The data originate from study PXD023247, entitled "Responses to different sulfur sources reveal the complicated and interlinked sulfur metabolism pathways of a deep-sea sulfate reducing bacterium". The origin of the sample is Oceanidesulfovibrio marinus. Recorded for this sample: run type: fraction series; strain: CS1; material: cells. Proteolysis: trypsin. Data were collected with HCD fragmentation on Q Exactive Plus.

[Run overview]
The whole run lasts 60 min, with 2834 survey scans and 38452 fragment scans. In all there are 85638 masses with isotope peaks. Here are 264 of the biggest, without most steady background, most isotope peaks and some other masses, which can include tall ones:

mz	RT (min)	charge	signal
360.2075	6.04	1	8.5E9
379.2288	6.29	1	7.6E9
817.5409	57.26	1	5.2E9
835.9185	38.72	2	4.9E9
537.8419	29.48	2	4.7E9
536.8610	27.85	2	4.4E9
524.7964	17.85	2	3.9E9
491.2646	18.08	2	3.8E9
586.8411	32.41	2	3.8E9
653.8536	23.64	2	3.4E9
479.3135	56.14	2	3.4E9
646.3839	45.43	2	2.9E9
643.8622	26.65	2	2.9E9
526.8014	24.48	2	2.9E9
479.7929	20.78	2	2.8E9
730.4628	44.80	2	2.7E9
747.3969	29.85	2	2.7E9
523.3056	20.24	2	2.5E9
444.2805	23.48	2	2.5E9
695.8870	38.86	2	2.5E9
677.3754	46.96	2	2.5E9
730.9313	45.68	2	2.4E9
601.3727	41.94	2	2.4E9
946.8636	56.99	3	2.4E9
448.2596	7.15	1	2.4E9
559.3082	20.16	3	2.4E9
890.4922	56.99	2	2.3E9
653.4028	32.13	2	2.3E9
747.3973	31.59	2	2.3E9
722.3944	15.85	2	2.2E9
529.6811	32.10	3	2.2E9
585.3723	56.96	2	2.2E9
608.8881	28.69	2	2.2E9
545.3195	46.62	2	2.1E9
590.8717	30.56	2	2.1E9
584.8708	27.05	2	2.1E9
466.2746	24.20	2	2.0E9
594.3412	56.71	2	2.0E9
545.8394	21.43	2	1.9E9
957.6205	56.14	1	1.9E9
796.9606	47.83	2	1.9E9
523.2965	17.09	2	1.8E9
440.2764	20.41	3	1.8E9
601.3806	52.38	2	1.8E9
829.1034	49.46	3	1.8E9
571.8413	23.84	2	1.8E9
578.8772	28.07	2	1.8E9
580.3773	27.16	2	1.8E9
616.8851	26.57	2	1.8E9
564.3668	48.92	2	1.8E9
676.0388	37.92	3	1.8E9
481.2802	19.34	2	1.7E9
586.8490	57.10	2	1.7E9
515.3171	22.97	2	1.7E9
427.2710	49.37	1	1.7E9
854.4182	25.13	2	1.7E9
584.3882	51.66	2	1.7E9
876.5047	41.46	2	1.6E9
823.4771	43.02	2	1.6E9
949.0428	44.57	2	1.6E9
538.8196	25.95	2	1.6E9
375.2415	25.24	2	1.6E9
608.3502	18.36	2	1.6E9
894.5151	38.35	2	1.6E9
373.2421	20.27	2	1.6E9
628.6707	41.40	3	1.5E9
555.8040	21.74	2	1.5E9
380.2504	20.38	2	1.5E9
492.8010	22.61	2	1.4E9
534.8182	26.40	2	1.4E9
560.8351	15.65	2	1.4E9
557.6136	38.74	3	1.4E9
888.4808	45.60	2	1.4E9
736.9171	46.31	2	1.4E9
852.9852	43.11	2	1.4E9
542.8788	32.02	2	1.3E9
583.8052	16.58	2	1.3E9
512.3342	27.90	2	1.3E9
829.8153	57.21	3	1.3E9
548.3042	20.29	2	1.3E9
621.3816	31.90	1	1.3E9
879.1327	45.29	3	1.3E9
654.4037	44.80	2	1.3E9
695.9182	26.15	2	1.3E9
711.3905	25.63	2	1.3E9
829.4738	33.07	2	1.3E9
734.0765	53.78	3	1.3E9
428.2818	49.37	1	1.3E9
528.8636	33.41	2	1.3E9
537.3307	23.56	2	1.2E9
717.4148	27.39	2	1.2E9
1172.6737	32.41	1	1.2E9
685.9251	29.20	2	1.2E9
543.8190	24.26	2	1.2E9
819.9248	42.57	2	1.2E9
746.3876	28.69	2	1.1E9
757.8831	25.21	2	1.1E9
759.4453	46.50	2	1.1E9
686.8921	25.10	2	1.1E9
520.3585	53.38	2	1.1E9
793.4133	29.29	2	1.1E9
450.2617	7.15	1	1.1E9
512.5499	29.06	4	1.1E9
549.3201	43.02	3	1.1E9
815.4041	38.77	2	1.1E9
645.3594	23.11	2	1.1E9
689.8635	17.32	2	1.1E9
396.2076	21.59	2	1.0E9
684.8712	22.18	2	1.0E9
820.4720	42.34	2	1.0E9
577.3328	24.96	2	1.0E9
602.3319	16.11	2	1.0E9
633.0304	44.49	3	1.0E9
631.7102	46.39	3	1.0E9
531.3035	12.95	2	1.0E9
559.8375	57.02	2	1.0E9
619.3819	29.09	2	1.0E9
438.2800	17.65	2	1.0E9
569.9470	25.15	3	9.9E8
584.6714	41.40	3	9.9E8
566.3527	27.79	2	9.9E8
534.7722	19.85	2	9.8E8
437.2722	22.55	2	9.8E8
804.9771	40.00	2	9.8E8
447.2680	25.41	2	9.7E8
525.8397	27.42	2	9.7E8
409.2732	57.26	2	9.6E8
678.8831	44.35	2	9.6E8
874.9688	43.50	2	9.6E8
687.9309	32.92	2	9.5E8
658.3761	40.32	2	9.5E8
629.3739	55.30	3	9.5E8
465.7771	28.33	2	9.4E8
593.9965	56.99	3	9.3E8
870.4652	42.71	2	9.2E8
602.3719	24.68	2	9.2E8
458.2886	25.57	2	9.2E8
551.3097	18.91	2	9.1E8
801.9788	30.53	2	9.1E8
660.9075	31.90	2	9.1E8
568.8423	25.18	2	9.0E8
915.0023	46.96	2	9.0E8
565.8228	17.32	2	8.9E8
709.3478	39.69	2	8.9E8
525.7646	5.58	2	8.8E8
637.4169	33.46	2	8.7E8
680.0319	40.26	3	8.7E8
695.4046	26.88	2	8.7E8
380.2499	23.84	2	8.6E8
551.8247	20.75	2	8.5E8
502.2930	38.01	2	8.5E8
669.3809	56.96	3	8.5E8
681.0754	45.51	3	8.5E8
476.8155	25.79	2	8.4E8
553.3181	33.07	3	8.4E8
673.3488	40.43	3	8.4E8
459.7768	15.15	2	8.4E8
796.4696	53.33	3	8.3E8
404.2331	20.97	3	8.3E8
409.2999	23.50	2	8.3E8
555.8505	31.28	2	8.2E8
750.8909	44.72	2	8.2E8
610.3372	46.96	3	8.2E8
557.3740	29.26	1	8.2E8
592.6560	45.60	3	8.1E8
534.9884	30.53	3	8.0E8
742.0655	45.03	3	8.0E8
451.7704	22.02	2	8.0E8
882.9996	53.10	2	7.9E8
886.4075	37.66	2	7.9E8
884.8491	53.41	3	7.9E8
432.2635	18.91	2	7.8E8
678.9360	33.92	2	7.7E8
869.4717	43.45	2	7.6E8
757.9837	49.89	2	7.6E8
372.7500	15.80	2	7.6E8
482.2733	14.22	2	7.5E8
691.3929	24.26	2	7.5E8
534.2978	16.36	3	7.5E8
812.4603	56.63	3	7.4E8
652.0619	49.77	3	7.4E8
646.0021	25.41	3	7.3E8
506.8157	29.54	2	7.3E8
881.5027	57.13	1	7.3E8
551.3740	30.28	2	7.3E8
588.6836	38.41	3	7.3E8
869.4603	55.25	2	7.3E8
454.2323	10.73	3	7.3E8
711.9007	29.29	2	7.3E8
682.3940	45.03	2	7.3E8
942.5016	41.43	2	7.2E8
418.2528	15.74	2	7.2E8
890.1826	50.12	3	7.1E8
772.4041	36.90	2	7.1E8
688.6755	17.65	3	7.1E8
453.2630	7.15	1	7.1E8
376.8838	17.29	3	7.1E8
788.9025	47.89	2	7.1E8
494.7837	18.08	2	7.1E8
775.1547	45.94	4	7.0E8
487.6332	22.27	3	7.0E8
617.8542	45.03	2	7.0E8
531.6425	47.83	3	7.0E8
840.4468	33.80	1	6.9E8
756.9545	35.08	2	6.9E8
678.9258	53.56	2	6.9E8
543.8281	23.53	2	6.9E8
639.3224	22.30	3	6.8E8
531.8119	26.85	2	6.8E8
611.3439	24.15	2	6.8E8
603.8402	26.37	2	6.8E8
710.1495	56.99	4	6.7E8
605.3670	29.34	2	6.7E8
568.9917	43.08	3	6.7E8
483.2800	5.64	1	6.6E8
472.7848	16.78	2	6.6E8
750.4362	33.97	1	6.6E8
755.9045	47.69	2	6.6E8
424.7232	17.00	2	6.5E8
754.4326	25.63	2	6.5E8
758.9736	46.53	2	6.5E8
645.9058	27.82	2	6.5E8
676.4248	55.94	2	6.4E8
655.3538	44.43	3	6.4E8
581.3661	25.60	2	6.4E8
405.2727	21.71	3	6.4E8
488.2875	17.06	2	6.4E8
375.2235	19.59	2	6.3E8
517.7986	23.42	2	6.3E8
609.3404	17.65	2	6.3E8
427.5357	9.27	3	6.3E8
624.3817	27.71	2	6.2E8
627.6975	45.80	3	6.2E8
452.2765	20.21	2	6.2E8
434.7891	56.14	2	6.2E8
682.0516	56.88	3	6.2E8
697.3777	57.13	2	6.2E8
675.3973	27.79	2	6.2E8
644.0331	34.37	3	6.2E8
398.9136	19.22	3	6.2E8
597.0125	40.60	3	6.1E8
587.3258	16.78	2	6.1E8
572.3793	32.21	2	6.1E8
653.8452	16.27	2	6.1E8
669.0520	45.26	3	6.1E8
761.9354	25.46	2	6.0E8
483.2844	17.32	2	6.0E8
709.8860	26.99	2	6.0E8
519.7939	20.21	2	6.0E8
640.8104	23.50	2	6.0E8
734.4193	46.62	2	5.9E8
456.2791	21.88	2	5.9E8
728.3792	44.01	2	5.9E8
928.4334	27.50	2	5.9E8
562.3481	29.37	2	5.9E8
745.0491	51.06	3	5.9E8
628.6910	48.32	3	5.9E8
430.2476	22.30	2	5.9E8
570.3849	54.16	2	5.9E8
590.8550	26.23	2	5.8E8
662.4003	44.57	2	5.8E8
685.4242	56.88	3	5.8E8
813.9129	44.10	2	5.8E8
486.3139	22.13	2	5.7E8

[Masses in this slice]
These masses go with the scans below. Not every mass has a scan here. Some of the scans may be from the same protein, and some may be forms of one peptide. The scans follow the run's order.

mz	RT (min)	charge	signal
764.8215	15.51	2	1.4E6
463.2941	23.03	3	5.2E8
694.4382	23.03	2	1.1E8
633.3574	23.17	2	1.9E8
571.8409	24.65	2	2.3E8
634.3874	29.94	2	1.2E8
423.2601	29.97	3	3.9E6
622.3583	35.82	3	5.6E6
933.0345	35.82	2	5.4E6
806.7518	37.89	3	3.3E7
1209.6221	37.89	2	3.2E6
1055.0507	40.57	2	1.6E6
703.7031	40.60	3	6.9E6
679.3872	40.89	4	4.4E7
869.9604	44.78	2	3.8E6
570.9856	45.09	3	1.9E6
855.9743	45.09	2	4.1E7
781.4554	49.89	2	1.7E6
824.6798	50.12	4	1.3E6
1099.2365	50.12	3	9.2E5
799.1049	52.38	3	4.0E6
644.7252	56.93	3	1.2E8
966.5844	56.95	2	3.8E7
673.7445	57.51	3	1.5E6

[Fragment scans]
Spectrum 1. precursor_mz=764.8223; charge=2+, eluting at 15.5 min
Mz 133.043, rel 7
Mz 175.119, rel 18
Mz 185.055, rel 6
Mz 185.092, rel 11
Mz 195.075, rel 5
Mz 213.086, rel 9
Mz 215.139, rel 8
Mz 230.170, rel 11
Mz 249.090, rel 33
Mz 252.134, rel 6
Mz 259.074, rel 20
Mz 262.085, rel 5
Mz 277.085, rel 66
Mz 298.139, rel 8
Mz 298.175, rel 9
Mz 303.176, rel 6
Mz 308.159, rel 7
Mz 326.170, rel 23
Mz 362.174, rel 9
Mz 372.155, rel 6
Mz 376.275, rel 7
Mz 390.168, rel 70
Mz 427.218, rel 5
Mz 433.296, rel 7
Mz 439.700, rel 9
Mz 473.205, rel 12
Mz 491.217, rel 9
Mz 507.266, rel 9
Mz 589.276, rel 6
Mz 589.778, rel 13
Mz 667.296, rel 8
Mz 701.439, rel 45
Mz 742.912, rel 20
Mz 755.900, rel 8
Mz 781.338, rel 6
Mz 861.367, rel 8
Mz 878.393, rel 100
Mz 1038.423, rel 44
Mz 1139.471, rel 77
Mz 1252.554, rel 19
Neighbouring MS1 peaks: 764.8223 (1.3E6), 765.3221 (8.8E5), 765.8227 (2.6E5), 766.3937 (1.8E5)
Hits: {"M[Oxidation]EITC[Carbamidomethyl]PNC[Carbamidomethyl]GFQR": 0.99}
From: Chromosome partitioning protein ParA (DQK91_01730, A0A6P1ZQX6)
What each peak is: y1 at 175.119 | y2 at 303.176 | y4 at 507.266 | y5 at 667.296 | y6 at 781.338 | y7 at 878.393 | y7++ at 439.700 | y8 at 1038.423 | y9 at 1139.471 | y10 at 1252.554 | b2 at 277.085 | b3 at 390.168 | b4 at 491.217 | y7-NH3 at 861.367 | b2-CH4SO at 213.086 | b2-H2O at 259.074 | b3-CH4SO at 326.170 | b3-H2O at 372.155 | b4-CH4SO at 427.218 | b4-H2O at 473.205 | a2 at 249.090 | a3 at 362.174 | int IT at 215.139 | int TC[Carbamidomethyl] at 262.085 | Imm-C(cam) at 133.043

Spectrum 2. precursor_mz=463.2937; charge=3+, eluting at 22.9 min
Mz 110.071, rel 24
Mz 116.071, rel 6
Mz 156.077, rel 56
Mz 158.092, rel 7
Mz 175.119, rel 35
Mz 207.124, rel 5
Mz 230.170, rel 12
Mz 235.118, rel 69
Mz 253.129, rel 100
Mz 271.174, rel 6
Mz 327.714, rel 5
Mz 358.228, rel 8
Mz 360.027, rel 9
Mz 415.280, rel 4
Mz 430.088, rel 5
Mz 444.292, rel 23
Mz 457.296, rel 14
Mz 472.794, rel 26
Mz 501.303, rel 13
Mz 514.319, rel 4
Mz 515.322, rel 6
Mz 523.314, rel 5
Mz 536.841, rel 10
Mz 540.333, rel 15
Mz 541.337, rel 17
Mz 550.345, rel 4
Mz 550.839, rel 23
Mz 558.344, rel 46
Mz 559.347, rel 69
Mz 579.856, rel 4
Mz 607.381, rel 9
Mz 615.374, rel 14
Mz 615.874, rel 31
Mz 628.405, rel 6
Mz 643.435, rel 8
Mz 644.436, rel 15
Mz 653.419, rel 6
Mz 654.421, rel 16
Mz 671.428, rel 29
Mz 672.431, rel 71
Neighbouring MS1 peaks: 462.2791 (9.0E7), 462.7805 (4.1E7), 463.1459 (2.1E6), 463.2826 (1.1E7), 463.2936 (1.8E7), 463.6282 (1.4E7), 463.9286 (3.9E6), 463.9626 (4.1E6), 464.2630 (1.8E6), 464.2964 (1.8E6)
Hits: {"[TMT6plex]-IK[TMT6plex]EDGVLR": 0.99}
From: Chemotaxis protein CheV (E8L03_12295, A0ABX6NHC1)
What each peak is: y1 at 175.119 | y4 at 444.292 | y7++ at 523.314 | b3++ at 415.280 | b4++ at 472.794 | b5++ at 501.303 | b6++ at 550.839 | b7++ at 607.381 | y1-NH3 at 158.092 | y2-NH3 at 271.174 | intact tag at 230.170

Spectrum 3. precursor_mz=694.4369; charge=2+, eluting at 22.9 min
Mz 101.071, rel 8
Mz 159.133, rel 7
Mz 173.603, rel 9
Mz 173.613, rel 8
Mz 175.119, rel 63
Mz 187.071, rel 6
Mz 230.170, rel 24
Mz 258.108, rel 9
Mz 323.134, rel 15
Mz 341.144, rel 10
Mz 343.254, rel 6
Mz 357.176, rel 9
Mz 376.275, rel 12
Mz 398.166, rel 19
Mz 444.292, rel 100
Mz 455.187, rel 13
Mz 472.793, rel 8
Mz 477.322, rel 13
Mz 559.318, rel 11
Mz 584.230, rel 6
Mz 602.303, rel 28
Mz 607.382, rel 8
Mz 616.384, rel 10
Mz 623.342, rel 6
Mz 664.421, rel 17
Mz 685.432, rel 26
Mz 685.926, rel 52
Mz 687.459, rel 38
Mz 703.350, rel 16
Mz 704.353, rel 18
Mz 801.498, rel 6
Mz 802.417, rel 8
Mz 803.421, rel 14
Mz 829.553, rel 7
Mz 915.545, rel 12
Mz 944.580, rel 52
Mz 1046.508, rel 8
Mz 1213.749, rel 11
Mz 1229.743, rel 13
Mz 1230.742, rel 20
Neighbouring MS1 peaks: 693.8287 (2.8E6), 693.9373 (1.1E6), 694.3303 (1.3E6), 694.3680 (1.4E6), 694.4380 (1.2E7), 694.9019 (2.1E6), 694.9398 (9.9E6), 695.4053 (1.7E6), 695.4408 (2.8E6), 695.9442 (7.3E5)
Same neutral mass as scan 2, at another charge and at about the same time. Recurring here: that scan's b4++, b7++, y1 and y4.
Hits: {"[TMT6plex]-IK[TMT6plex]EDGVLR": 0.98}
From: Chemotaxis protein CheV (E8L03_12295, A0ABX6NHC1)
What each peak is: y1 at 175.119 | y4 at 444.292 | y5 at 559.318 | b1 at 343.254 | b3 at 829.553 | b4 at 944.580 | b4++ at 472.793 | b7 at 1213.749 | b7++ at 607.382 | precursor-H2O++ at 685.432 | precursor-NH3++ at 685.926 | intact tag at 230.170

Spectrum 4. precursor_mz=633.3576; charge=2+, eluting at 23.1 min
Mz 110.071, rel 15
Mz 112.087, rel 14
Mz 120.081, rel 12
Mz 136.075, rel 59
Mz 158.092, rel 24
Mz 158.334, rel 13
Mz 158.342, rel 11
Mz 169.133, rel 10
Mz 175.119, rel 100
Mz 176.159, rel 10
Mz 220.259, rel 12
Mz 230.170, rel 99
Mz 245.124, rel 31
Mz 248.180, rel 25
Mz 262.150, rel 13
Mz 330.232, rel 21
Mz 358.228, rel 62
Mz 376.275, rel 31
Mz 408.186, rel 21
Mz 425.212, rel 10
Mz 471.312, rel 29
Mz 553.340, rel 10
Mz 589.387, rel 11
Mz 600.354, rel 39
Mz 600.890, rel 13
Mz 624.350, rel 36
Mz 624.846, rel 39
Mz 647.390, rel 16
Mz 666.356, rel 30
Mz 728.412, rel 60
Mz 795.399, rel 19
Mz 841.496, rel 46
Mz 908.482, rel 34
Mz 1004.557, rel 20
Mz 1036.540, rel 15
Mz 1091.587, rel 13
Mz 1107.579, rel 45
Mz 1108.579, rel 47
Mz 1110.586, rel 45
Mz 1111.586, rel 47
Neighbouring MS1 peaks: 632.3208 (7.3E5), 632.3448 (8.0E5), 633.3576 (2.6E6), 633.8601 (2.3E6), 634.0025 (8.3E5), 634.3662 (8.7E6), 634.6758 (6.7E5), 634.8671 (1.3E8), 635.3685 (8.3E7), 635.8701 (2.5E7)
Hits: {"[TMT6plex]-QIEQIYSR": 0.99}
From: Ribonuclease G (DQK91_10125, A0A6P1ZGU9)
What each peak is: y1 at 175.119 | y2 at 262.150 | y3 at 425.212 | y5 at 666.356 | y6 at 795.399 | y7 at 908.482 | b1 at 358.228 | b2 at 471.312 | b3 at 600.354 | b4 at 728.412 | b5 at 841.496 | b6 at 1004.557 | b7 at 1091.587 | y1-NH3 at 158.092 | y2-NH3 at 245.124 | y3-NH3 at 408.186 | a1 at 330.232 | precursor-H2O++ at 624.350 | precursor-NH3++ at 624.846 | Imm-R-NH3 at 112.087 | Imm-Y at 136.075 | intact tag at 230.170

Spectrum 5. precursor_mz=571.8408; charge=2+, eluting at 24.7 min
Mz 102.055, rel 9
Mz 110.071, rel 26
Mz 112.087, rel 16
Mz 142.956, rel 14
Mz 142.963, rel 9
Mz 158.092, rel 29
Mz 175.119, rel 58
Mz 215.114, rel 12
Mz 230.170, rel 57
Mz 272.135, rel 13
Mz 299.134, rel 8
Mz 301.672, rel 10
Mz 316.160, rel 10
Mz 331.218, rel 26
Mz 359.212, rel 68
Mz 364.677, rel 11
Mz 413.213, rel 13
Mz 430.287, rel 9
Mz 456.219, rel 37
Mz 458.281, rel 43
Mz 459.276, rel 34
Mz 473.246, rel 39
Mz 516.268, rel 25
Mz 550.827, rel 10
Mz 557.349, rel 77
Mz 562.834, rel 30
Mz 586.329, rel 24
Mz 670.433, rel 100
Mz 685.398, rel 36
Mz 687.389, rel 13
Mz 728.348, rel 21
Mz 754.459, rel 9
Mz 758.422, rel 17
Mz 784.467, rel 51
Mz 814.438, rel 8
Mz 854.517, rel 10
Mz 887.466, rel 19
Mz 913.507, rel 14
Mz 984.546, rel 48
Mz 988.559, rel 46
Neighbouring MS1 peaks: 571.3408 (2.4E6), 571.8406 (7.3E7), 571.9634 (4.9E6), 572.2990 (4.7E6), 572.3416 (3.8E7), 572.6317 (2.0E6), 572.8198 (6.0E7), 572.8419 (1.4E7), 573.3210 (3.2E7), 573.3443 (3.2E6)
Hits: {"[TMT6plex]-EVVLPSGGR": 0.99}
From: Ribonuclease G (DQK91_10125, A0A6P1ZGU9)
What each peak is: y1 at 175.119 | y5 at 473.246 | y6 at 586.329 | y7 at 685.398 | y8 at 784.467 | b1 at 359.212 | b2 at 458.281 | b3 at 557.349 | b4 at 670.433 | b6 at 854.517 | y1-NH3 at 158.092 | y2-NH3 at 215.114 | y3-NH3 at 272.135 | y5-NH3 at 456.219 | a1 at 331.218 | a2 at 430.287 | precursor-H2O++ at 562.834 | int PSGG at 299.134 | Imm-E at 102.055 | Imm-R-NH3 at 112.087 | intact tag at 230.170
Further peaks fit a co-eluting peptide: [TMT6plex]-ALSEGAEVPDHFGR/3 at m/z 571.96, with y4 at 516.268 | b5 at 687.389 | y6 at 728.348 | b6 at 758.422 | b7 at 887.466

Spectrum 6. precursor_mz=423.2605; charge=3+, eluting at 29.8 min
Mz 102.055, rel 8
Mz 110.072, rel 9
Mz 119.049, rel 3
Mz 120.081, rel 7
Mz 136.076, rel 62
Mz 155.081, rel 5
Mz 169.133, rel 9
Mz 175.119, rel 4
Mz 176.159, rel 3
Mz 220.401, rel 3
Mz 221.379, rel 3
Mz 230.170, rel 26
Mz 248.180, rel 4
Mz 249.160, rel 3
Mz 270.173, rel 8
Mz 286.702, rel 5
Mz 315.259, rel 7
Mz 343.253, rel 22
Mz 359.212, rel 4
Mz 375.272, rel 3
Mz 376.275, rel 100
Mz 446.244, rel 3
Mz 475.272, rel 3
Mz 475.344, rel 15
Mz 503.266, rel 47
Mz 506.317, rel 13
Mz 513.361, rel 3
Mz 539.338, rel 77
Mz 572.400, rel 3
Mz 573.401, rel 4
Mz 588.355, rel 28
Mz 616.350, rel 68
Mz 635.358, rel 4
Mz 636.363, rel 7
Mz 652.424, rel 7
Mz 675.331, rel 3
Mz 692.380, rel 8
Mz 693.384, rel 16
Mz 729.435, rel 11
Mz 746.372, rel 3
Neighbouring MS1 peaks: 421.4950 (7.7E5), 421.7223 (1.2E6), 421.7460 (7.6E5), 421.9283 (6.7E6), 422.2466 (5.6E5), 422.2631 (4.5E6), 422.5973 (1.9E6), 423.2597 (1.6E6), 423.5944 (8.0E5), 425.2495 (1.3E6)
Hits: {"[TMT6plex]-ESGLIYK[TMT6plex]": 0.98}
From: Ribonuclease G (DQK91_10125, A0A6P1ZGU9)
What each peak is: y1 at 376.275 | y2 at 539.338 | y2++ at 270.173 | y3 at 652.424 | b1 at 359.212 | b2 at 446.244 | b3 at 503.266 | b4 at 616.350 | b5 at 729.435 | a3 at 475.272 | a4 at 588.355 | Imm-E at 102.055 | Imm-Y at 136.076 | intact tag at 230.170

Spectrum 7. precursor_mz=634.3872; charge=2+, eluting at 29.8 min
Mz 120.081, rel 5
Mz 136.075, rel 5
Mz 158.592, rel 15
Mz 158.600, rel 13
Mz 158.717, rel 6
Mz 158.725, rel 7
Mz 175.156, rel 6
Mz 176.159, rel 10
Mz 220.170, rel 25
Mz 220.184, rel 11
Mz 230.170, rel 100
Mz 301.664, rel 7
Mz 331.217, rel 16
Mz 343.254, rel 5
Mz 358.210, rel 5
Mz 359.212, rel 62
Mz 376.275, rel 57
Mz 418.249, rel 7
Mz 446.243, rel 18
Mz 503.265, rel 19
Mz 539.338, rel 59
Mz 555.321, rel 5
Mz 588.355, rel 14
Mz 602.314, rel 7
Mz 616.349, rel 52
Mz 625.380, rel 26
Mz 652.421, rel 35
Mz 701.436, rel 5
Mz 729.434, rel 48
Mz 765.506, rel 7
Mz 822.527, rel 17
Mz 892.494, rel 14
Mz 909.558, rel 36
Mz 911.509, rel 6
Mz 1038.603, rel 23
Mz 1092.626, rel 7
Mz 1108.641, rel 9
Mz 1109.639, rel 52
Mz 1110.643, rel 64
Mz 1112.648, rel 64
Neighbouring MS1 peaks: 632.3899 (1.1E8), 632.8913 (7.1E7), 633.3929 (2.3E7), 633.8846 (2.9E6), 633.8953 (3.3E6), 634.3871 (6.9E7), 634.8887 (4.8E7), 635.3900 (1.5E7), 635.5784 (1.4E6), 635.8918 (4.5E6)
The same neutral mass as scan 6, at another charge and at about the same time. Recurring here: that scan's b1, b2, b3, b4, b5, y1, y2 and y3.
Hits: {"[TMT6plex]-ESGLIYK[TMT6plex]": 0.99}
From: Ribonuclease G (DQK91_10125, A0A6P1ZGU9)
What each peak is: y1 at 376.275 | y2 at 539.338 | y3 at 652.421 | y4 at 765.506 | y5 at 822.527 | y6 at 909.558 | b1 at 359.212 | b2 at 446.243 | b3 at 503.265 | b4 at 616.349 | b5 at 729.434 | b6 at 892.494 | a1 at 331.217 | a2 at 418.249 | a4 at 588.355 | a5 at 701.436 | precursor-H2O++ at 625.380 | Imm-Y at 136.075 | intact tag at 230.170

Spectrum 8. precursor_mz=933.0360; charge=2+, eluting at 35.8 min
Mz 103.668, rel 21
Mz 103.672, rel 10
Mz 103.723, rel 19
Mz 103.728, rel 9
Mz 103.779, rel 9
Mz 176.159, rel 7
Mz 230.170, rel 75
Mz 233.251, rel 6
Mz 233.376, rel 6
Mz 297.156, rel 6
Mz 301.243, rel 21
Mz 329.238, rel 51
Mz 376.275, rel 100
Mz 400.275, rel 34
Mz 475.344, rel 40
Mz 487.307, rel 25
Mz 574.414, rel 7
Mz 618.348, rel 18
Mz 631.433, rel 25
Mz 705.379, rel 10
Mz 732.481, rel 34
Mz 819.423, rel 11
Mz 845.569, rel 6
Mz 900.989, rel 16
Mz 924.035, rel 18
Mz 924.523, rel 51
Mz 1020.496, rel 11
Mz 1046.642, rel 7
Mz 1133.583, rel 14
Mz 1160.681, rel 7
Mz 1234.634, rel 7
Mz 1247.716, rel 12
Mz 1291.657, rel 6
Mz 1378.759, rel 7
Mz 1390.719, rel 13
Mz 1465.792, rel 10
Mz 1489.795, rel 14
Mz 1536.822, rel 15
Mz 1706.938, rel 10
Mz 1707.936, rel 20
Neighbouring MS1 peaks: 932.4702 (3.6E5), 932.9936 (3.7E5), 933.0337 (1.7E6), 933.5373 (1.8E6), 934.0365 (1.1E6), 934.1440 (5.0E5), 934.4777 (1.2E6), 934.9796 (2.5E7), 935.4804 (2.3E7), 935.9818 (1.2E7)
Hits: {"[TMT6plex]-VASMSNNSITGVVK[TMT6plex]": 0.99}
From: Chemotaxis protein CheV (E8L03_12295, A0ABX6NHC1)
What each peak is: y1 at 376.275 | y2 at 475.344 | y3 at 574.414 | y4 at 631.433 | y5 at 732.481 | y6 at 845.569 | y8 at 1046.642 | y9 at 1160.681 | y10 at 1247.716 | y11 at 1378.759 | y12 at 1465.792 | y13 at 1536.822 | b1 at 329.238 | b2 at 400.275 | b3 at 487.307 | b4 at 618.348 | b5 at 705.379 | b6 at 819.423 | b8 at 1020.496 | b9 at 1133.583 | b10 at 1234.634 | b11 at 1291.657 | b12 at 1390.719 | b13 at 1489.795 | a1 at 301.243 | precursor-H2O++ at 924.035 | precursor-NH3++ at 924.523 | intact tag at 230.170

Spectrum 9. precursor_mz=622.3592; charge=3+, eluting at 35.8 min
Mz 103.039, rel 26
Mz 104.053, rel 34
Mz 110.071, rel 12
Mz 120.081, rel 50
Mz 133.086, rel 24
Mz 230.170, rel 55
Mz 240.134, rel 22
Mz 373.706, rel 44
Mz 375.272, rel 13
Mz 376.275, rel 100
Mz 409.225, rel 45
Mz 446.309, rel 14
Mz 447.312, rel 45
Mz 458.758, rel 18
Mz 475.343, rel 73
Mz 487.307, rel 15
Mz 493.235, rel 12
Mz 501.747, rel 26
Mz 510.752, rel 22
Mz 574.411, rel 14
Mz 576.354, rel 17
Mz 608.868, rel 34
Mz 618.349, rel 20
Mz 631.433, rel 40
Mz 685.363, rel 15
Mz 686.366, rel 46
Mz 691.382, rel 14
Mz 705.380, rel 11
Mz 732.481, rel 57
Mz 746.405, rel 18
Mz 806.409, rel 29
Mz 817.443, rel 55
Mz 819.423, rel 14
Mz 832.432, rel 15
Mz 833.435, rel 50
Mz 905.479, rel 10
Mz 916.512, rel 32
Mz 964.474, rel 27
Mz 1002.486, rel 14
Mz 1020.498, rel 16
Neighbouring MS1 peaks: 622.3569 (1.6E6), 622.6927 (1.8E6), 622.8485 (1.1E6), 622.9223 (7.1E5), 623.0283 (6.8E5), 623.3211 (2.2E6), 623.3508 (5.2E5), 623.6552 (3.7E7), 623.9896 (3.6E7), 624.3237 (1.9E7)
The same neutral mass as scan 8, at another charge and at about the same time. Recurring here: scan 8's b5, b6, b8, y1, y2, y3, y4 and y5.
Hits: {"[TMT6plex]-VASMSNNSITGVVK[TMT6plex]": 0.99}
From: Chemotaxis protein CheV (E8L03_12295, A0ABX6NHC1)
What each peak is: y1 at 376.275 | y2 at 475.343 | y3 at 574.411 | y4 at 631.433 | y5 at 732.481 | b3 at 487.307 | b4 at 618.349 | b5 at 705.380 | b6 at 819.423 | b8 at 1020.498 | b8-H2O at 1002.486 | Imm-M at 104.053 | intact tag at 230.170

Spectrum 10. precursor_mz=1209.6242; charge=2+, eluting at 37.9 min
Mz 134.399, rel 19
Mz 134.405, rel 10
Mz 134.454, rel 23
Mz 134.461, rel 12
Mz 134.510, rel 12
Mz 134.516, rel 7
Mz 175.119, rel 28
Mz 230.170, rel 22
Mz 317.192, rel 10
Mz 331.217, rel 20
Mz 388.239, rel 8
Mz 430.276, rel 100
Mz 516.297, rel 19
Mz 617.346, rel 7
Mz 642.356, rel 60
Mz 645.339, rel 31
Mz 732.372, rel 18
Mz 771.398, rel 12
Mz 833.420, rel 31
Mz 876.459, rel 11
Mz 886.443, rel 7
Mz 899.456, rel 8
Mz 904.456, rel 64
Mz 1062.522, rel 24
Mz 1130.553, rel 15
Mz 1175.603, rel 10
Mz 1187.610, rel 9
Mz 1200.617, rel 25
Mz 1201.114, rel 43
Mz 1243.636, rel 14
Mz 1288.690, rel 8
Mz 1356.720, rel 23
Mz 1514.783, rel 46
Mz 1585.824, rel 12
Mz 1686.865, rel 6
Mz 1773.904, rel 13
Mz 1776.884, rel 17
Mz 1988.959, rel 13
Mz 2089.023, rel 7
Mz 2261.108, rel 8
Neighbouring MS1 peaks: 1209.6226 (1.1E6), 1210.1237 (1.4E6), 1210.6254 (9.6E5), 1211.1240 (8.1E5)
Hits: {"[TMT6plex]-TGQESTAPELIYQEPDLAAR": 0.99}
From: Ribonuclease G (DQK91_10125, A0A6P1ZGU9)
What each peak is: y1 at 175.119 | y3 at 317.192 | y4 at 430.276 | y6 at 642.356 | y7 at 771.398 | y8 at 899.456 | y9 at 1062.522 | y10 at 1175.603 | y11 at 1288.690 | y13 at 1514.783 | y14 at 1585.824 | y15 at 1686.865 | y16 at 1773.904 | b1 at 331.217 | b2 at 388.239 | b3 at 516.297 | b4 at 645.339 | b5 at 732.372 | b6 at 833.420 | b7 at 904.456 | b9 at 1130.553 | b10 at 1243.636 | b11 at 1356.720 | b14 at 1776.884 | b16 at 1988.959 | b7-H2O at 886.443 | a4 at 617.346 | a7 at 876.459 | precursor-H2O++ at 1200.617 | precursor-NH3++ at 1201.114 | intact tag at 230.170

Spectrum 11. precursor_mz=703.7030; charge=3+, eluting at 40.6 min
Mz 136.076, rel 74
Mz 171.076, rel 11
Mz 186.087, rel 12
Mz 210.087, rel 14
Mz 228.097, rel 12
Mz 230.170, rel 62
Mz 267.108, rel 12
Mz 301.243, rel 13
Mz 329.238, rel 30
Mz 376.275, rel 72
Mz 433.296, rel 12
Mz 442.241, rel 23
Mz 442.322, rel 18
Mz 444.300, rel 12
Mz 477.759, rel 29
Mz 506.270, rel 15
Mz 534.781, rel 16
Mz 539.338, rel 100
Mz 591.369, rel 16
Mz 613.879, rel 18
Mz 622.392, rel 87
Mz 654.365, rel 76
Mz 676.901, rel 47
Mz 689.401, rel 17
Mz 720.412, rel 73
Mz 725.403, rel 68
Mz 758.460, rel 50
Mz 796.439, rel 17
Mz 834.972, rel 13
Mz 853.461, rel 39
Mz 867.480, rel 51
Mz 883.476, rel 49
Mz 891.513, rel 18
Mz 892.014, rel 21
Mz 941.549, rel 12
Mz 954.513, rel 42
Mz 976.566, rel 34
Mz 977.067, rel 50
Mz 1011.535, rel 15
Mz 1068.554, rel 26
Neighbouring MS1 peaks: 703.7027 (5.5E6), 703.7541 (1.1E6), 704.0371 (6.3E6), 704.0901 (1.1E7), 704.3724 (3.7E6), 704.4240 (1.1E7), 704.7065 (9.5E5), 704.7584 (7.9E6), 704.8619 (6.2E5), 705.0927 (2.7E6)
Hits: {"[TMT6plex]-TIFEYAGGSTGAADYK[TMT6plex]": 0.99}
From: Chromosome partitioning protein ParA (DQK91_01730, A0A6P1ZQX6)
What each peak is: y1 at 376.275 | y2 at 539.338 | y3 at 654.365 | y4 at 725.403 | y5 at 796.439 | y6 at 853.461 | y7++ at 477.759 | b2 at 444.300 | b3 at 591.369 | b4 at 720.412 | b5 at 883.476 | b6 at 954.513 | b7 at 1011.535 | b8 at 1068.554 | int AGG at 186.087 | Imm-Y at 136.076 | intact tag at 230.170

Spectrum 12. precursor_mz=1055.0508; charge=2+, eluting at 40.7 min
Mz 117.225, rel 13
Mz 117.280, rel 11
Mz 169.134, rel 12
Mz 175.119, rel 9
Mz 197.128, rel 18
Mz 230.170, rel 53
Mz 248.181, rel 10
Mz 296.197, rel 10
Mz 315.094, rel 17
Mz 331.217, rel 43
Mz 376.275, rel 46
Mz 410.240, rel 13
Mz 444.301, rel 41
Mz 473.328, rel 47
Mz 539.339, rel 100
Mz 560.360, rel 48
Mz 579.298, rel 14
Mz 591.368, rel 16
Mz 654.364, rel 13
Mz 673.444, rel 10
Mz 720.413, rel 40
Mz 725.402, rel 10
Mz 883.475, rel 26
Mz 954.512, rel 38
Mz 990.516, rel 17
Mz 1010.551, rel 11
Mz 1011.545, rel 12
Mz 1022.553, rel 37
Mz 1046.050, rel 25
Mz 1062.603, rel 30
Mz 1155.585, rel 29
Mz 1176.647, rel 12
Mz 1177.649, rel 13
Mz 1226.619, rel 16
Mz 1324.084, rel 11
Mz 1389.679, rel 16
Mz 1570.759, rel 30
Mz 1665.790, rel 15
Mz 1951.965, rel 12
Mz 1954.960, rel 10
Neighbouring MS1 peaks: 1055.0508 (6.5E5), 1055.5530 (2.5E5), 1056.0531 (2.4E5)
Same neutral mass as scan 11, at another charge and at about the same time. Recurring here: scan 11's b3, b4, b5, b6, y1, y2, y3 and y4.
Hits: {"[TMT6plex]-TIFEYAGGSTGAADYK[TMT6plex]": 0.99}
From: Chromosome partitioning protein ParA (DQK91_01730, A0A6P1ZQX6)
What each peak is: y1 at 376.275 | y2 at 539.339 | y3 at 654.364 | y4 at 725.402 | y11 at 1226.619 | y12 at 1389.679 | y14 at 1665.790 | b1 at 331.217 | b2 at 444.301 | b3 at 591.368 | b4 at 720.413 | b5 at 883.475 | b6 at 954.512 | b9 at 1155.585 | b14 at 1570.759 | precursor-H2O++ at 1046.050 | intact tag at 230.170

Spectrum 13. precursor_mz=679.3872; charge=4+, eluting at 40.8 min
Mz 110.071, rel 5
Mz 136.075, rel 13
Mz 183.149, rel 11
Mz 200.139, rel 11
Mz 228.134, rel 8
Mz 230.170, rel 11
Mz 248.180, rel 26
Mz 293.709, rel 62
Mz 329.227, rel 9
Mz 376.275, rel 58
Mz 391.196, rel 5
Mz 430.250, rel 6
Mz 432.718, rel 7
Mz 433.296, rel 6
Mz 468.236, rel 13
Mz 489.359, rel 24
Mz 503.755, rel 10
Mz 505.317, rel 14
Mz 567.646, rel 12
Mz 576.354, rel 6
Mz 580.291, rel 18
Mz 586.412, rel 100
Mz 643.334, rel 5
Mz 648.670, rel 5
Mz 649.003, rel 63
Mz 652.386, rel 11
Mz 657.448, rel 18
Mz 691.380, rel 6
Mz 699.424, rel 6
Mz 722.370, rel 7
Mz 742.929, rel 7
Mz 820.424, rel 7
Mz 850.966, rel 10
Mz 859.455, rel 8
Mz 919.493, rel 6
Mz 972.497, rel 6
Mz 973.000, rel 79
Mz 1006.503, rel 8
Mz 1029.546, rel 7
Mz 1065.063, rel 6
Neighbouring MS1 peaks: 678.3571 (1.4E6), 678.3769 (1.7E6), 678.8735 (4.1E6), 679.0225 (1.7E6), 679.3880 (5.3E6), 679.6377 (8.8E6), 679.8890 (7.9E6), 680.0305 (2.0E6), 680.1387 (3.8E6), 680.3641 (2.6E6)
Hits: no reliable match
A peptide near this m/z would explain some peaks: [TMT6plex]-ESYSPAAAIVEDAEK[TMT6plex]/3 at m/z 680.03, with y1 at 376.275 | y2 at 505.317 | y3 at 576.354 | y4 at 691.380 | y5 at 820.424 | y6 at 919.493 | b8 at 1006.503

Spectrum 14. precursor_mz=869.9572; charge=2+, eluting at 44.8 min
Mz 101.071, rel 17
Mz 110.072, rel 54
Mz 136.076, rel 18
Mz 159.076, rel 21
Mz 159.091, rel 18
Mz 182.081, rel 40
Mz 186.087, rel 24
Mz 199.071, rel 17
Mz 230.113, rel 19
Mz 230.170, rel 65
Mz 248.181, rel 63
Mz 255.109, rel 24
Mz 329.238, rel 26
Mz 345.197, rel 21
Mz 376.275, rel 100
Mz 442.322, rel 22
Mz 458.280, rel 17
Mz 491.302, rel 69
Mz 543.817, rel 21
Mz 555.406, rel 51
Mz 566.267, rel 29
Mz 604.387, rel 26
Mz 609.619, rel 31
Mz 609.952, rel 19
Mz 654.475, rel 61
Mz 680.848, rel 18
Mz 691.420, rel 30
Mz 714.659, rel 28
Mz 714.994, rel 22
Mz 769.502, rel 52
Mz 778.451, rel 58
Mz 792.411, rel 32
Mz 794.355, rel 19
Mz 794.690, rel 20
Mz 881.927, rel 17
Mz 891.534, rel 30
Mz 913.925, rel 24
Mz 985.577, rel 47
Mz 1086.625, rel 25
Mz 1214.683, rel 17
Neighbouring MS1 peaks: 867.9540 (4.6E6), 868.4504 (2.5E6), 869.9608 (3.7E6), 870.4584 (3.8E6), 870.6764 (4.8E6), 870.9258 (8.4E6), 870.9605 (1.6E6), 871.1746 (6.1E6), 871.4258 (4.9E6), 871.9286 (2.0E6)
Hits: {"[TMT6plex]-VLLVDTDTQGQSAY": 0.99}
From: Chromosome partitioning protein ParA (DQK91_01730, A0A6P1ZQX6)
What each peak is: y1 at 182.081 | b1 at 329.238 | b2 at 442.322 | b3 at 555.406 | b4 at 654.475 | b5 at 769.502 | b7 at 985.577 | b8 at 1086.625 | b9 at 1214.683 | Imm-Q at 101.071 | Imm-Y at 136.076 | intact tag at 230.170

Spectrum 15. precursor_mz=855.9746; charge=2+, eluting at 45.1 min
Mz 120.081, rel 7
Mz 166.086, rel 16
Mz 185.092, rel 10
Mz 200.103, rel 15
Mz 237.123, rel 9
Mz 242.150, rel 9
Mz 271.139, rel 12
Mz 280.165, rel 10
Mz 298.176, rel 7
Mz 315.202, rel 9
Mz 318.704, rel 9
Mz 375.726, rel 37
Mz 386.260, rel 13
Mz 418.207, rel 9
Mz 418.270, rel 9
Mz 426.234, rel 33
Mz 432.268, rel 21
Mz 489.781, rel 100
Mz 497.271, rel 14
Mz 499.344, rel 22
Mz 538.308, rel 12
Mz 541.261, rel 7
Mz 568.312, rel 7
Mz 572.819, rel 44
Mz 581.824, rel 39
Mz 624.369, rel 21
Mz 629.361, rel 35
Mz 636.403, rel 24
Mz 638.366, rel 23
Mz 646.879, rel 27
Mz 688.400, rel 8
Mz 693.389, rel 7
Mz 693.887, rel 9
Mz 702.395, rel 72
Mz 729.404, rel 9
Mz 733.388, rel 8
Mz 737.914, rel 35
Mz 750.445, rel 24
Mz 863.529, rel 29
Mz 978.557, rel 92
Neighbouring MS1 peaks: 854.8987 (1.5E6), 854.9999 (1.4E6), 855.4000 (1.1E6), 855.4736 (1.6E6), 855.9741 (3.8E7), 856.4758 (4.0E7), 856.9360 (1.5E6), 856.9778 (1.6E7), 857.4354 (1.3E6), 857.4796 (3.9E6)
Hits: {"[TMT6plex]-GVIHNIDPSLQAAF": 0.99}
From: Ribonuclease G (DQK91_10125, A0A6P1ZGU9)
What each peak is: y1 at 166.086 | y2 at 237.123 | y7 at 733.388 | b2 at 386.260 | b3 at 499.344 | b4 at 636.403 | b5 at 750.445 | b6 at 863.529 | b7 at 978.557 | b7++ at 489.781 | b8++ at 538.308 | b9++ at 581.824 | b10++ at 638.366 | b11++ at 702.395 | b12++ at 737.914 | y4-H2O at 418.207 | b9-H2O++ at 572.819 | b10-H2O++ at 629.361 | b11-H2O++ at 693.389 | b11-NH3++ at 693.887 | b12-NH3++ at 729.404 | int PS at 185.092 | int QA at 200.103 | int LQ at 242.150 | int QAA at 271.139 | int PSL-H2O at 280.165 | int PSL at 298.176 | int PSLQ at 426.234 | int PSLQA at 497.271 | int PSLQAA at 568.312 | Imm-F at 120.081

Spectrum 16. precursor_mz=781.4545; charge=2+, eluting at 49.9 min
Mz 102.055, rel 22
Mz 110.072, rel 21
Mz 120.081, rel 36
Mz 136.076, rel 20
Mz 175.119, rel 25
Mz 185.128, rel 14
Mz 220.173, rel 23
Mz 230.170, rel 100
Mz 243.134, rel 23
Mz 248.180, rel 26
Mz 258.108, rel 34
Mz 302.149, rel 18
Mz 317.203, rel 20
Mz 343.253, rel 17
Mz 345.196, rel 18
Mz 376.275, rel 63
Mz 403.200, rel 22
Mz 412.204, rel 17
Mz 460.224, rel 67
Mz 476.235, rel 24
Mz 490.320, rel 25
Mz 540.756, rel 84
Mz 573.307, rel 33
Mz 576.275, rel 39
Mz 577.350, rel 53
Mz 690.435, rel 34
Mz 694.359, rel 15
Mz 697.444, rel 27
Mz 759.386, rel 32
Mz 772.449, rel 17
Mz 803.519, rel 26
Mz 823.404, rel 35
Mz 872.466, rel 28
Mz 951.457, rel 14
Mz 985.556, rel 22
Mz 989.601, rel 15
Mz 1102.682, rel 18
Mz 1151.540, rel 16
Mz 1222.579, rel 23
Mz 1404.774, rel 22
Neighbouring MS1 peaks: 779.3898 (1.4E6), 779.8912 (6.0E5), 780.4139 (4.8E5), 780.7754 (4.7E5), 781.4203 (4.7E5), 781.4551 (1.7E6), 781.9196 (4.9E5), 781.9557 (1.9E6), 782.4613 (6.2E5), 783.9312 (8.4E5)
Hits: {"[TMT6plex]-DN[Deamidated]LWLLSGGK[TMT6plex]": 0.99}
From: Chromosome partitioning protein ParA (DQK91_01730, A0A6P1ZQX6)
What each peak is: y1 at 376.275 | y3 at 490.320 | y4 at 577.350 | y5 at 690.435 | y6 at 803.519 | y7 at 989.601 | y8 at 1102.682 | b1 at 345.196 | b2 at 460.224 | b3 at 573.307 | b4 at 759.386 | b5 at 872.466 | b6 at 985.556 | a1 at 317.203 | precursor-H2O++ at 772.449 | intact tag at 230.170

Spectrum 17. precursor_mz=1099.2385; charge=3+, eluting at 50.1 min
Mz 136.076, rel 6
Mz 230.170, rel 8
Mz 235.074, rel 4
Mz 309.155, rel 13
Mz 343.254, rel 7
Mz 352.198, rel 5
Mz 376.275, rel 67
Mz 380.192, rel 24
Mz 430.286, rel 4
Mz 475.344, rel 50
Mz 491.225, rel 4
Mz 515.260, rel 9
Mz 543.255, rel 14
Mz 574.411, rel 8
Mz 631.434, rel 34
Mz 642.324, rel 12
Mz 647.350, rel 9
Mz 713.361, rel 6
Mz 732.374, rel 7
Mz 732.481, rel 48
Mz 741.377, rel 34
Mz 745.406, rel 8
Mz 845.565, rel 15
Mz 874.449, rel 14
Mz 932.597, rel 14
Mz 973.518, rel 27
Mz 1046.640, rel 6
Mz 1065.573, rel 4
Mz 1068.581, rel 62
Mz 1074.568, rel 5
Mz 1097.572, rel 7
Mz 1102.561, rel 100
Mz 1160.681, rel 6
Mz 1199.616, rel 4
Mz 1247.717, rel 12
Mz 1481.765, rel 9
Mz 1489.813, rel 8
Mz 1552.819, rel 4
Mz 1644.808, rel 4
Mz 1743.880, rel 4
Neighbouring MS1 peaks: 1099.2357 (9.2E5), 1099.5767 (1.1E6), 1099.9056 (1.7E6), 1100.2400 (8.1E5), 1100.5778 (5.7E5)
Against scan 8, the neutral mass is about 1430.64 Da heavier. Recurring here: that scan's y2, y3, y4, y5, y6, y8, y9 and y10.
Hits: {"[TMT6plex]-ISWEEVEPPNAYVASM[Oxidation]SNNSITGVVK[TMT6plex]": 0.99}
From: Chemotaxis protein CheV (E8L03_12295, A0ABX6NHC1)
What each peak is: y1 at 376.275 | y2 at 475.344 | y3 at 574.411 | y4 at 631.434 | y5 at 732.481 | y6 at 845.565 | y7 at 932.597 | y8 at 1046.640 | y9 at 1160.681 | y10 at 1247.717 | y13 at 1552.819 | y19++ at 1097.572 | b1 at 343.254 | b2 at 430.286 | b4 at 745.406 | b5 at 874.449 | b6 at 973.518 | b7 at 1102.561 | b8 at 1199.616 | b12 at 1644.808 | b13 at 1743.880 | y19-CH4SO++ at 1065.573 | a7 at 1074.568 | int SM[Oxidation] at 235.074 | int PPN at 309.155 | int PPNA at 380.192 | int PPNAY at 543.255 | int PPNAYV at 642.324 | Imm-Y at 136.076 | intact tag at 230.170

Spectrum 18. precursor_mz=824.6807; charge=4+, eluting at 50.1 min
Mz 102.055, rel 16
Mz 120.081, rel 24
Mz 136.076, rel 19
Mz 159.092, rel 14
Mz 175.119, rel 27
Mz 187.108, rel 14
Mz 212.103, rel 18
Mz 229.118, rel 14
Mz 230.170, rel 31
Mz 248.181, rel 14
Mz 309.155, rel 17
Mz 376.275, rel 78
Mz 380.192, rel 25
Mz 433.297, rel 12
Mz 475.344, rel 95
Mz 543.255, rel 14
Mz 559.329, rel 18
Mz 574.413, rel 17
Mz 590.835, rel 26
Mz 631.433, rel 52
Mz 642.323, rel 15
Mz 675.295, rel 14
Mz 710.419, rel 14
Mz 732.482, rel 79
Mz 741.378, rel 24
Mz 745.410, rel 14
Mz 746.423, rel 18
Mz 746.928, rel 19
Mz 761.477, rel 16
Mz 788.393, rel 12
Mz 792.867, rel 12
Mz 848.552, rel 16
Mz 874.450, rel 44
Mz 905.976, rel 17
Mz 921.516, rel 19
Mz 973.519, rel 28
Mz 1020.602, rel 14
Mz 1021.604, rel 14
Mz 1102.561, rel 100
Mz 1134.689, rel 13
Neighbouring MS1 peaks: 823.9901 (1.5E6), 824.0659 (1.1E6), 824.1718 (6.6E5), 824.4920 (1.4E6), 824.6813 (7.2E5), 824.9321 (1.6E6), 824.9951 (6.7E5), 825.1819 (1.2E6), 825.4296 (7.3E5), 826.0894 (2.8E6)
Same neutral mass as scan 17, in a different charge state and at about the same time. Shared peaks include scan 17's b5, b6, b7, y1, y2, y3, y4 and y5.
Hits: {"[TMT6plex]-ISWEEVEPPNAYVASM[Oxidation]SNNSITGVVK[TMT6plex]": 0.90}
From: Chemotaxis protein CheV (E8L03_12295, A0ABX6NHC1)
What each peak is: y1 at 376.275 | y2 at 475.344 | y3 at 574.413 | y4 at 631.433 | y5 at 732.482 | b4 at 745.410 | b5 at 874.450 | b6 at 973.519 | b7 at 1102.561 | int PN at 212.103 | int EV at 229.118 | int PPN at 309.155 | int PPNA at 380.192 | int PPNAY at 543.255 | int PPNAYV at 642.323 | Imm-E at 102.055 | Imm-Y at 136.076 | Imm-W at 159.092 | intact tag at 230.170

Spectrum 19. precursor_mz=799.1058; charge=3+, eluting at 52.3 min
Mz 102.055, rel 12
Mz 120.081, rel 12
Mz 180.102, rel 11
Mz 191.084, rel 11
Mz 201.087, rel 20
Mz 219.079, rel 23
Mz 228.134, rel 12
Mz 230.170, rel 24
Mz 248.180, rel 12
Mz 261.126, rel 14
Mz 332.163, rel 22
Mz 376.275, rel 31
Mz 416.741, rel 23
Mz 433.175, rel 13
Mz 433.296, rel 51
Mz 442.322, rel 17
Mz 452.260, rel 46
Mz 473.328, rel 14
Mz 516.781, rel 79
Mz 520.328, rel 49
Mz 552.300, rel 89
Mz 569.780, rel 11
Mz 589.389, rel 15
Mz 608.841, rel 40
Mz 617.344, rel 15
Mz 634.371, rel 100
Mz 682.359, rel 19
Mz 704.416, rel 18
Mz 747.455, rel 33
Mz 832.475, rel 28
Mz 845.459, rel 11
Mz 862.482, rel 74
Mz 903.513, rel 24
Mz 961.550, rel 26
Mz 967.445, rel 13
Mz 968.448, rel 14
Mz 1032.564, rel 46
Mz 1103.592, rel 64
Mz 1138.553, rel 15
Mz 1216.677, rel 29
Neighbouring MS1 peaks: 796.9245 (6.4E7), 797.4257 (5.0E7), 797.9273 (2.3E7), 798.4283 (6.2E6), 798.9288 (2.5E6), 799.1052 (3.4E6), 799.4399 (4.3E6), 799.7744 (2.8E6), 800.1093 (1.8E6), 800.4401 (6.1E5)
Hits: {"[TMT6plex]-LVFDQAEALM[Oxidation]AVDINSGK[TMT6plex]": 0.99}
From: Ribonuclease G (DQK91_10125, A0A6P1ZGU9)
What each peak is: y1 at 376.275 | y2 at 433.296 | y3 at 520.328 | y4 at 634.371 | y5 at 747.455 | y6 at 862.482 | y7 at 961.550 | b2 at 442.322 | b3 at 589.389 | b4 at 704.416 | b5 at 832.475 | b6 at 903.513 | b7 at 1032.564 | b8 at 1103.592 | b9 at 1216.677 | y4-NH3 at 617.344 | y6-NH3 at 845.459 | int M[Oxidation]A-CO at 191.084 | int AE at 201.087 | int M[Oxidation]A at 219.079 | int IN at 228.134 | int LM[Oxidation] at 261.126 | int ALM[Oxidation] at 332.163 | int M[Oxidation]AVD at 433.175 | Imm-E at 102.055 | Imm-F at 120.081 | intact tag at 230.170

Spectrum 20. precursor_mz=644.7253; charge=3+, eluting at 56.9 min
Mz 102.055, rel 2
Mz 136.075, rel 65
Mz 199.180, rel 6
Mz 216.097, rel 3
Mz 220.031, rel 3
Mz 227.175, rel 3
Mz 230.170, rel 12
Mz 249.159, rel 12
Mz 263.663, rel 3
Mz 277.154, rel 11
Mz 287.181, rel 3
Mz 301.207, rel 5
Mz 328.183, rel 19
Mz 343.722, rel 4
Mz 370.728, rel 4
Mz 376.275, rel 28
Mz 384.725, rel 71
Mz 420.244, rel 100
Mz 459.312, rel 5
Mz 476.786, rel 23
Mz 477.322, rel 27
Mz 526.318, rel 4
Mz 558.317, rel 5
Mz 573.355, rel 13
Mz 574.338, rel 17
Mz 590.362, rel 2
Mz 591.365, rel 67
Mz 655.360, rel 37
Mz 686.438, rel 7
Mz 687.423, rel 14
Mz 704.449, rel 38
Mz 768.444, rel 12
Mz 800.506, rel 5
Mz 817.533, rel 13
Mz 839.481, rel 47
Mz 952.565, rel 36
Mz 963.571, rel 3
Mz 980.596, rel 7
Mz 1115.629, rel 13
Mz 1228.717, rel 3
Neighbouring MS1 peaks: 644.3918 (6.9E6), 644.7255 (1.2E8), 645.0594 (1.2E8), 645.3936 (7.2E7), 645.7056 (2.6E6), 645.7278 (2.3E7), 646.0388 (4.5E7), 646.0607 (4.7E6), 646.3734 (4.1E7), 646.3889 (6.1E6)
Hits: {"[TMT6plex]-APQELALYLLNTK[TMT6plex]": 0.99}
From: Ribonuclease G (DQK91_10125, A0A6P1ZGU9)
What each peak is: y1 at 376.275 | y2 at 477.322 | y3 at 591.365 | y4 at 704.449 | y5 at 817.533 | y6 at 980.596 | b1 at 301.207 | b3 at 526.318 | b4 at 655.360 | b5 at 768.444 | b6 at 839.481 | b7 at 952.565 | b8 at 1115.629 | b9 at 1228.717 | y2-H2O at 459.312 | y3-H2O at 573.355 | y3-NH3 at 574.338 | y3-H2O++ at 287.181 | y4-H2O at 686.438 | y4-NH3 at 687.423 | y4-H2O++ at 343.722 | y5-NH3 at 800.506 | y6-NH3 at 963.571 | int LL-CO at 199.180 | int NT at 216.097 | int LL at 227.175 | int LY-CO at 249.159 | int LY at 277.154 | Imm-E at 102.055 | Imm-Y at 136.075 | intact tag at 230.170

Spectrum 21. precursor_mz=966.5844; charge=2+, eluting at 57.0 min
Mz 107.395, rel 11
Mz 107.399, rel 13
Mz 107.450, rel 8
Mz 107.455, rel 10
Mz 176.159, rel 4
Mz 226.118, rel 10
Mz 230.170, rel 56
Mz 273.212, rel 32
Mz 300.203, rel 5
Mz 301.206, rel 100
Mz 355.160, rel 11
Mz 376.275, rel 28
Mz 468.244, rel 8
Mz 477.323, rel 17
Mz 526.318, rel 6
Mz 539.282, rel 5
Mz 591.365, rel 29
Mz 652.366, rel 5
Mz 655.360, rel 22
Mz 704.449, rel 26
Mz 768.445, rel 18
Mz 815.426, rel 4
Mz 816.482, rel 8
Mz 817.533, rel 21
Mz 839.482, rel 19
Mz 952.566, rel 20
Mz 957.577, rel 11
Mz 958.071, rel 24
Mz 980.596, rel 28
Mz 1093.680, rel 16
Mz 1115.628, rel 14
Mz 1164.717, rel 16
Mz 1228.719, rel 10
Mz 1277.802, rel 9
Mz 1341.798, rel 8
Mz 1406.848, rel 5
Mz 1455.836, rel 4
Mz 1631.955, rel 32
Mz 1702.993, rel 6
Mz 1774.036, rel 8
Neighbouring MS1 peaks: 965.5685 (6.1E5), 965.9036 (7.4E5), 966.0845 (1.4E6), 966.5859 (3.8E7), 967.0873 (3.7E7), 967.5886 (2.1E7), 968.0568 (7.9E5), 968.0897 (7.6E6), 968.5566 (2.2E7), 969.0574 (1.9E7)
Same neutral mass as scan 20, at another charge and at about the same time. The peaks in common include scan 20's b8, b9, y1, y2, y3, y4, y5 and y6.
Hits: {"[TMT6plex]-APQELALYLLNTK[TMT6plex]": 0.99}
From: Ribonuclease G (DQK91_10125, A0A6P1ZGU9)
What each peak is: y1 at 376.275 | y2 at 477.323 | y3 at 591.365 | y4 at 704.449 | y5 at 817.533 | y6 at 980.596 | y7 at 1093.680 | y8 at 1164.717 | y9 at 1277.802 | y10 at 1406.848 | y12 at 1631.955 | y12++ at 816.482 | b1 at 301.206 | b3 at 526.318 | b4 at 655.360 | b5 at 768.445 | b6 at 839.482 | b7 at 952.566 | b8 at 1115.628 | b9 at 1228.719 | b10 at 1341.798 | b11 at 1455.836 | a1 at 273.212 | precursor-H2O++ at 957.577 | precursor-NH3++ at 958.071 | int PQ at 226.118 | int PQE at 355.160 | int PQEL at 468.244 | int PQELA at 539.282 | int PQELAL at 652.366 | intact tag at 230.170

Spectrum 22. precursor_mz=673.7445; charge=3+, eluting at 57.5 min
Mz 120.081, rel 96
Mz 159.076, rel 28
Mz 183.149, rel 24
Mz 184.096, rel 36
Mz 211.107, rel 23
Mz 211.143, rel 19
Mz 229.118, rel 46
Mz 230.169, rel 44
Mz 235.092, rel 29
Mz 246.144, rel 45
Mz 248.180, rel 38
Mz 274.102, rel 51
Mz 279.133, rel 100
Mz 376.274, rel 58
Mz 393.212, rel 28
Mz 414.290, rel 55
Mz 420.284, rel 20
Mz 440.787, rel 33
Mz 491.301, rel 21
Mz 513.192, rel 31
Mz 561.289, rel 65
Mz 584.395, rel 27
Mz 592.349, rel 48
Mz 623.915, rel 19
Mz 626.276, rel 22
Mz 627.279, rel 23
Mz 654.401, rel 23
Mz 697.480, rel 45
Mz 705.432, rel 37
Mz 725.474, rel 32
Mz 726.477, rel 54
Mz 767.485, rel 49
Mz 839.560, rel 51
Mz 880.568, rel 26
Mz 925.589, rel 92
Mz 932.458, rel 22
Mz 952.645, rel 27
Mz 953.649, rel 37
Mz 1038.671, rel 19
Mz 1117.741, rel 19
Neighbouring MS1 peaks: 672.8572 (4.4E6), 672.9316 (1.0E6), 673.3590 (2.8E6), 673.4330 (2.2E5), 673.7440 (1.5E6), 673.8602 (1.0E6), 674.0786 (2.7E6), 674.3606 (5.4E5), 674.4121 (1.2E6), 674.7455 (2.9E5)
Hits: {"[TMT6plex]-DLPVILFSSLITDK[TMT6plex]": 0.99}
From: Chemotaxis protein CheV (E8L03_12295, A0ABX6NHC1)
What each peak is: y1 at 376.274 | y2 at 491.301 | y3 at 592.349 | y4 at 705.432 | b4 at 654.401 | b5 at 767.485 | b6 at 880.568 | Imm-F at 120.081 | intact tag at 230.169

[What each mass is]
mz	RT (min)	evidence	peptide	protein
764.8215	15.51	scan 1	M[Oxidation]EITC[Carbamidomethyl]PNC[Carbamidomethyl]GFQR	Chromosome partitioning protein ParA (A0A6P1ZQX6)
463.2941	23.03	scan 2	[TMT6plex]-IK[TMT6plex]EDGVLR	Chemotaxis protein CheV (A0ABX6NHC1)
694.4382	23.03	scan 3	[TMT6plex]-IK[TMT6plex]EDGVLR	Chemotaxis protein CheV (A0ABX6NHC1)
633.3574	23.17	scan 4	[TMT6plex]-QIEQIYSR	Ribonuclease G (A0A6P1ZGU9)
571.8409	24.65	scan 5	[TMT6plex]-EVVLPSGGR	Ribonuclease G (A0A6P1ZGU9)
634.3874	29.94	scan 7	[TMT6plex]-ESGLIYK[TMT6plex]	Ribonuclease G (A0A6P1ZGU9)
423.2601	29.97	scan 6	[TMT6plex]-ESGLIYK[TMT6plex]	Ribonuclease G (A0A6P1ZGU9)
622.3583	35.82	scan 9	[TMT6plex]-VASMSNNSITGVVK[TMT6plex]	Chemotaxis protein CheV (A0ABX6NHC1)
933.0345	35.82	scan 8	[TMT6plex]-VASMSNNSITGVVK[TMT6plex]	Chemotaxis protein CheV (A0ABX6NHC1)
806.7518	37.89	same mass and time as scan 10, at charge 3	[TMT6plex]-TGQESTAPELIYQEPDLAAR	Ribonuclease G (A0A6P1ZGU9)
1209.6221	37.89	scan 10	[TMT6plex]-TGQESTAPELIYQEPDLAAR	Ribonuclease G (A0A6P1ZGU9)
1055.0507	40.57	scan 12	[TMT6plex]-TIFEYAGGSTGAADYK[TMT6plex]	Chromosome partitioning protein ParA (A0A6P1ZQX6)
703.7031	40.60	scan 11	[TMT6plex]-TIFEYAGGSTGAADYK[TMT6plex]	Chromosome partitioning protein ParA (A0A6P1ZQX6)
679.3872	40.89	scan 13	not assigned	-
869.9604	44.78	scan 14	[TMT6plex]-VLLVDTDTQGQSAY	Chromosome partitioning protein ParA (A0A6P1ZQX6)
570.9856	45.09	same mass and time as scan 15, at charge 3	[TMT6plex]-GVIHNIDPSLQAAF	Ribonuclease G (A0A6P1ZGU9)
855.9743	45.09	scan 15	[TMT6plex]-GVIHNIDPSLQAAF	Ribonuclease G (A0A6P1ZGU9)
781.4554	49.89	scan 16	[TMT6plex]-DN[Deamidated]LWLLSGGK[TMT6plex]	Chromosome partitioning protein ParA (A0A6P1ZQX6)
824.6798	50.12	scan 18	[TMT6plex]-ISWEEVEPPNAYVASM[Oxidation]SNNSITGVVK[TMT6plex]	Chemotaxis protein CheV (A0ABX6NHC1)
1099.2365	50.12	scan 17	[TMT6plex]-ISWEEVEPPNAYVASM[Oxidation]SNNSITGVVK[TMT6plex]	Chemotaxis protein CheV (A0ABX6NHC1)
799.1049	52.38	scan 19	[TMT6plex]-LVFDQAEALM[Oxidation]AVDINSGK[TMT6plex]	Ribonuclease G (A0A6P1ZGU9)
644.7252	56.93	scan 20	[TMT6plex]-APQELALYLLNTK[TMT6plex]	Ribonuclease G (A0A6P1ZGU9)
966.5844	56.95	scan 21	[TMT6plex]-APQELALYLLNTK[TMT6plex]	Ribonuclease G (A0A6P1ZGU9)
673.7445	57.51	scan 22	[TMT6plex]-DLPVILFSSLITDK[TMT6plex]	Chemotaxis protein CheV (A0ABX6NHC1)

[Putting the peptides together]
- Scans 1, 11, 12, 14 and 16: 4 peptides of Chromosome partitioning protein ParA (DQK91_01730, A0A6P1ZQX6). These scans cover residues 1-12, 72-85, 114-123 and 261-276 of its 292 residues.
- Scans 2, 3, 8, 9, 17, 18 and 22: 4 peptides of Chemotaxis protein CheV (E8L03_12295, A0ABX6NHC1). These scans cover residues 120-145 and 261-282 of its 321 residues.
- Scans 4, 5, 6, 7, 10, 15, 19, 20 and 21: 7 peptides of Ribonuclease G (DQK91_10125, A0A6P1ZGU9). These scans cover residues 51-64, 207-226, 284-318 and 448-467 of its 487 residues.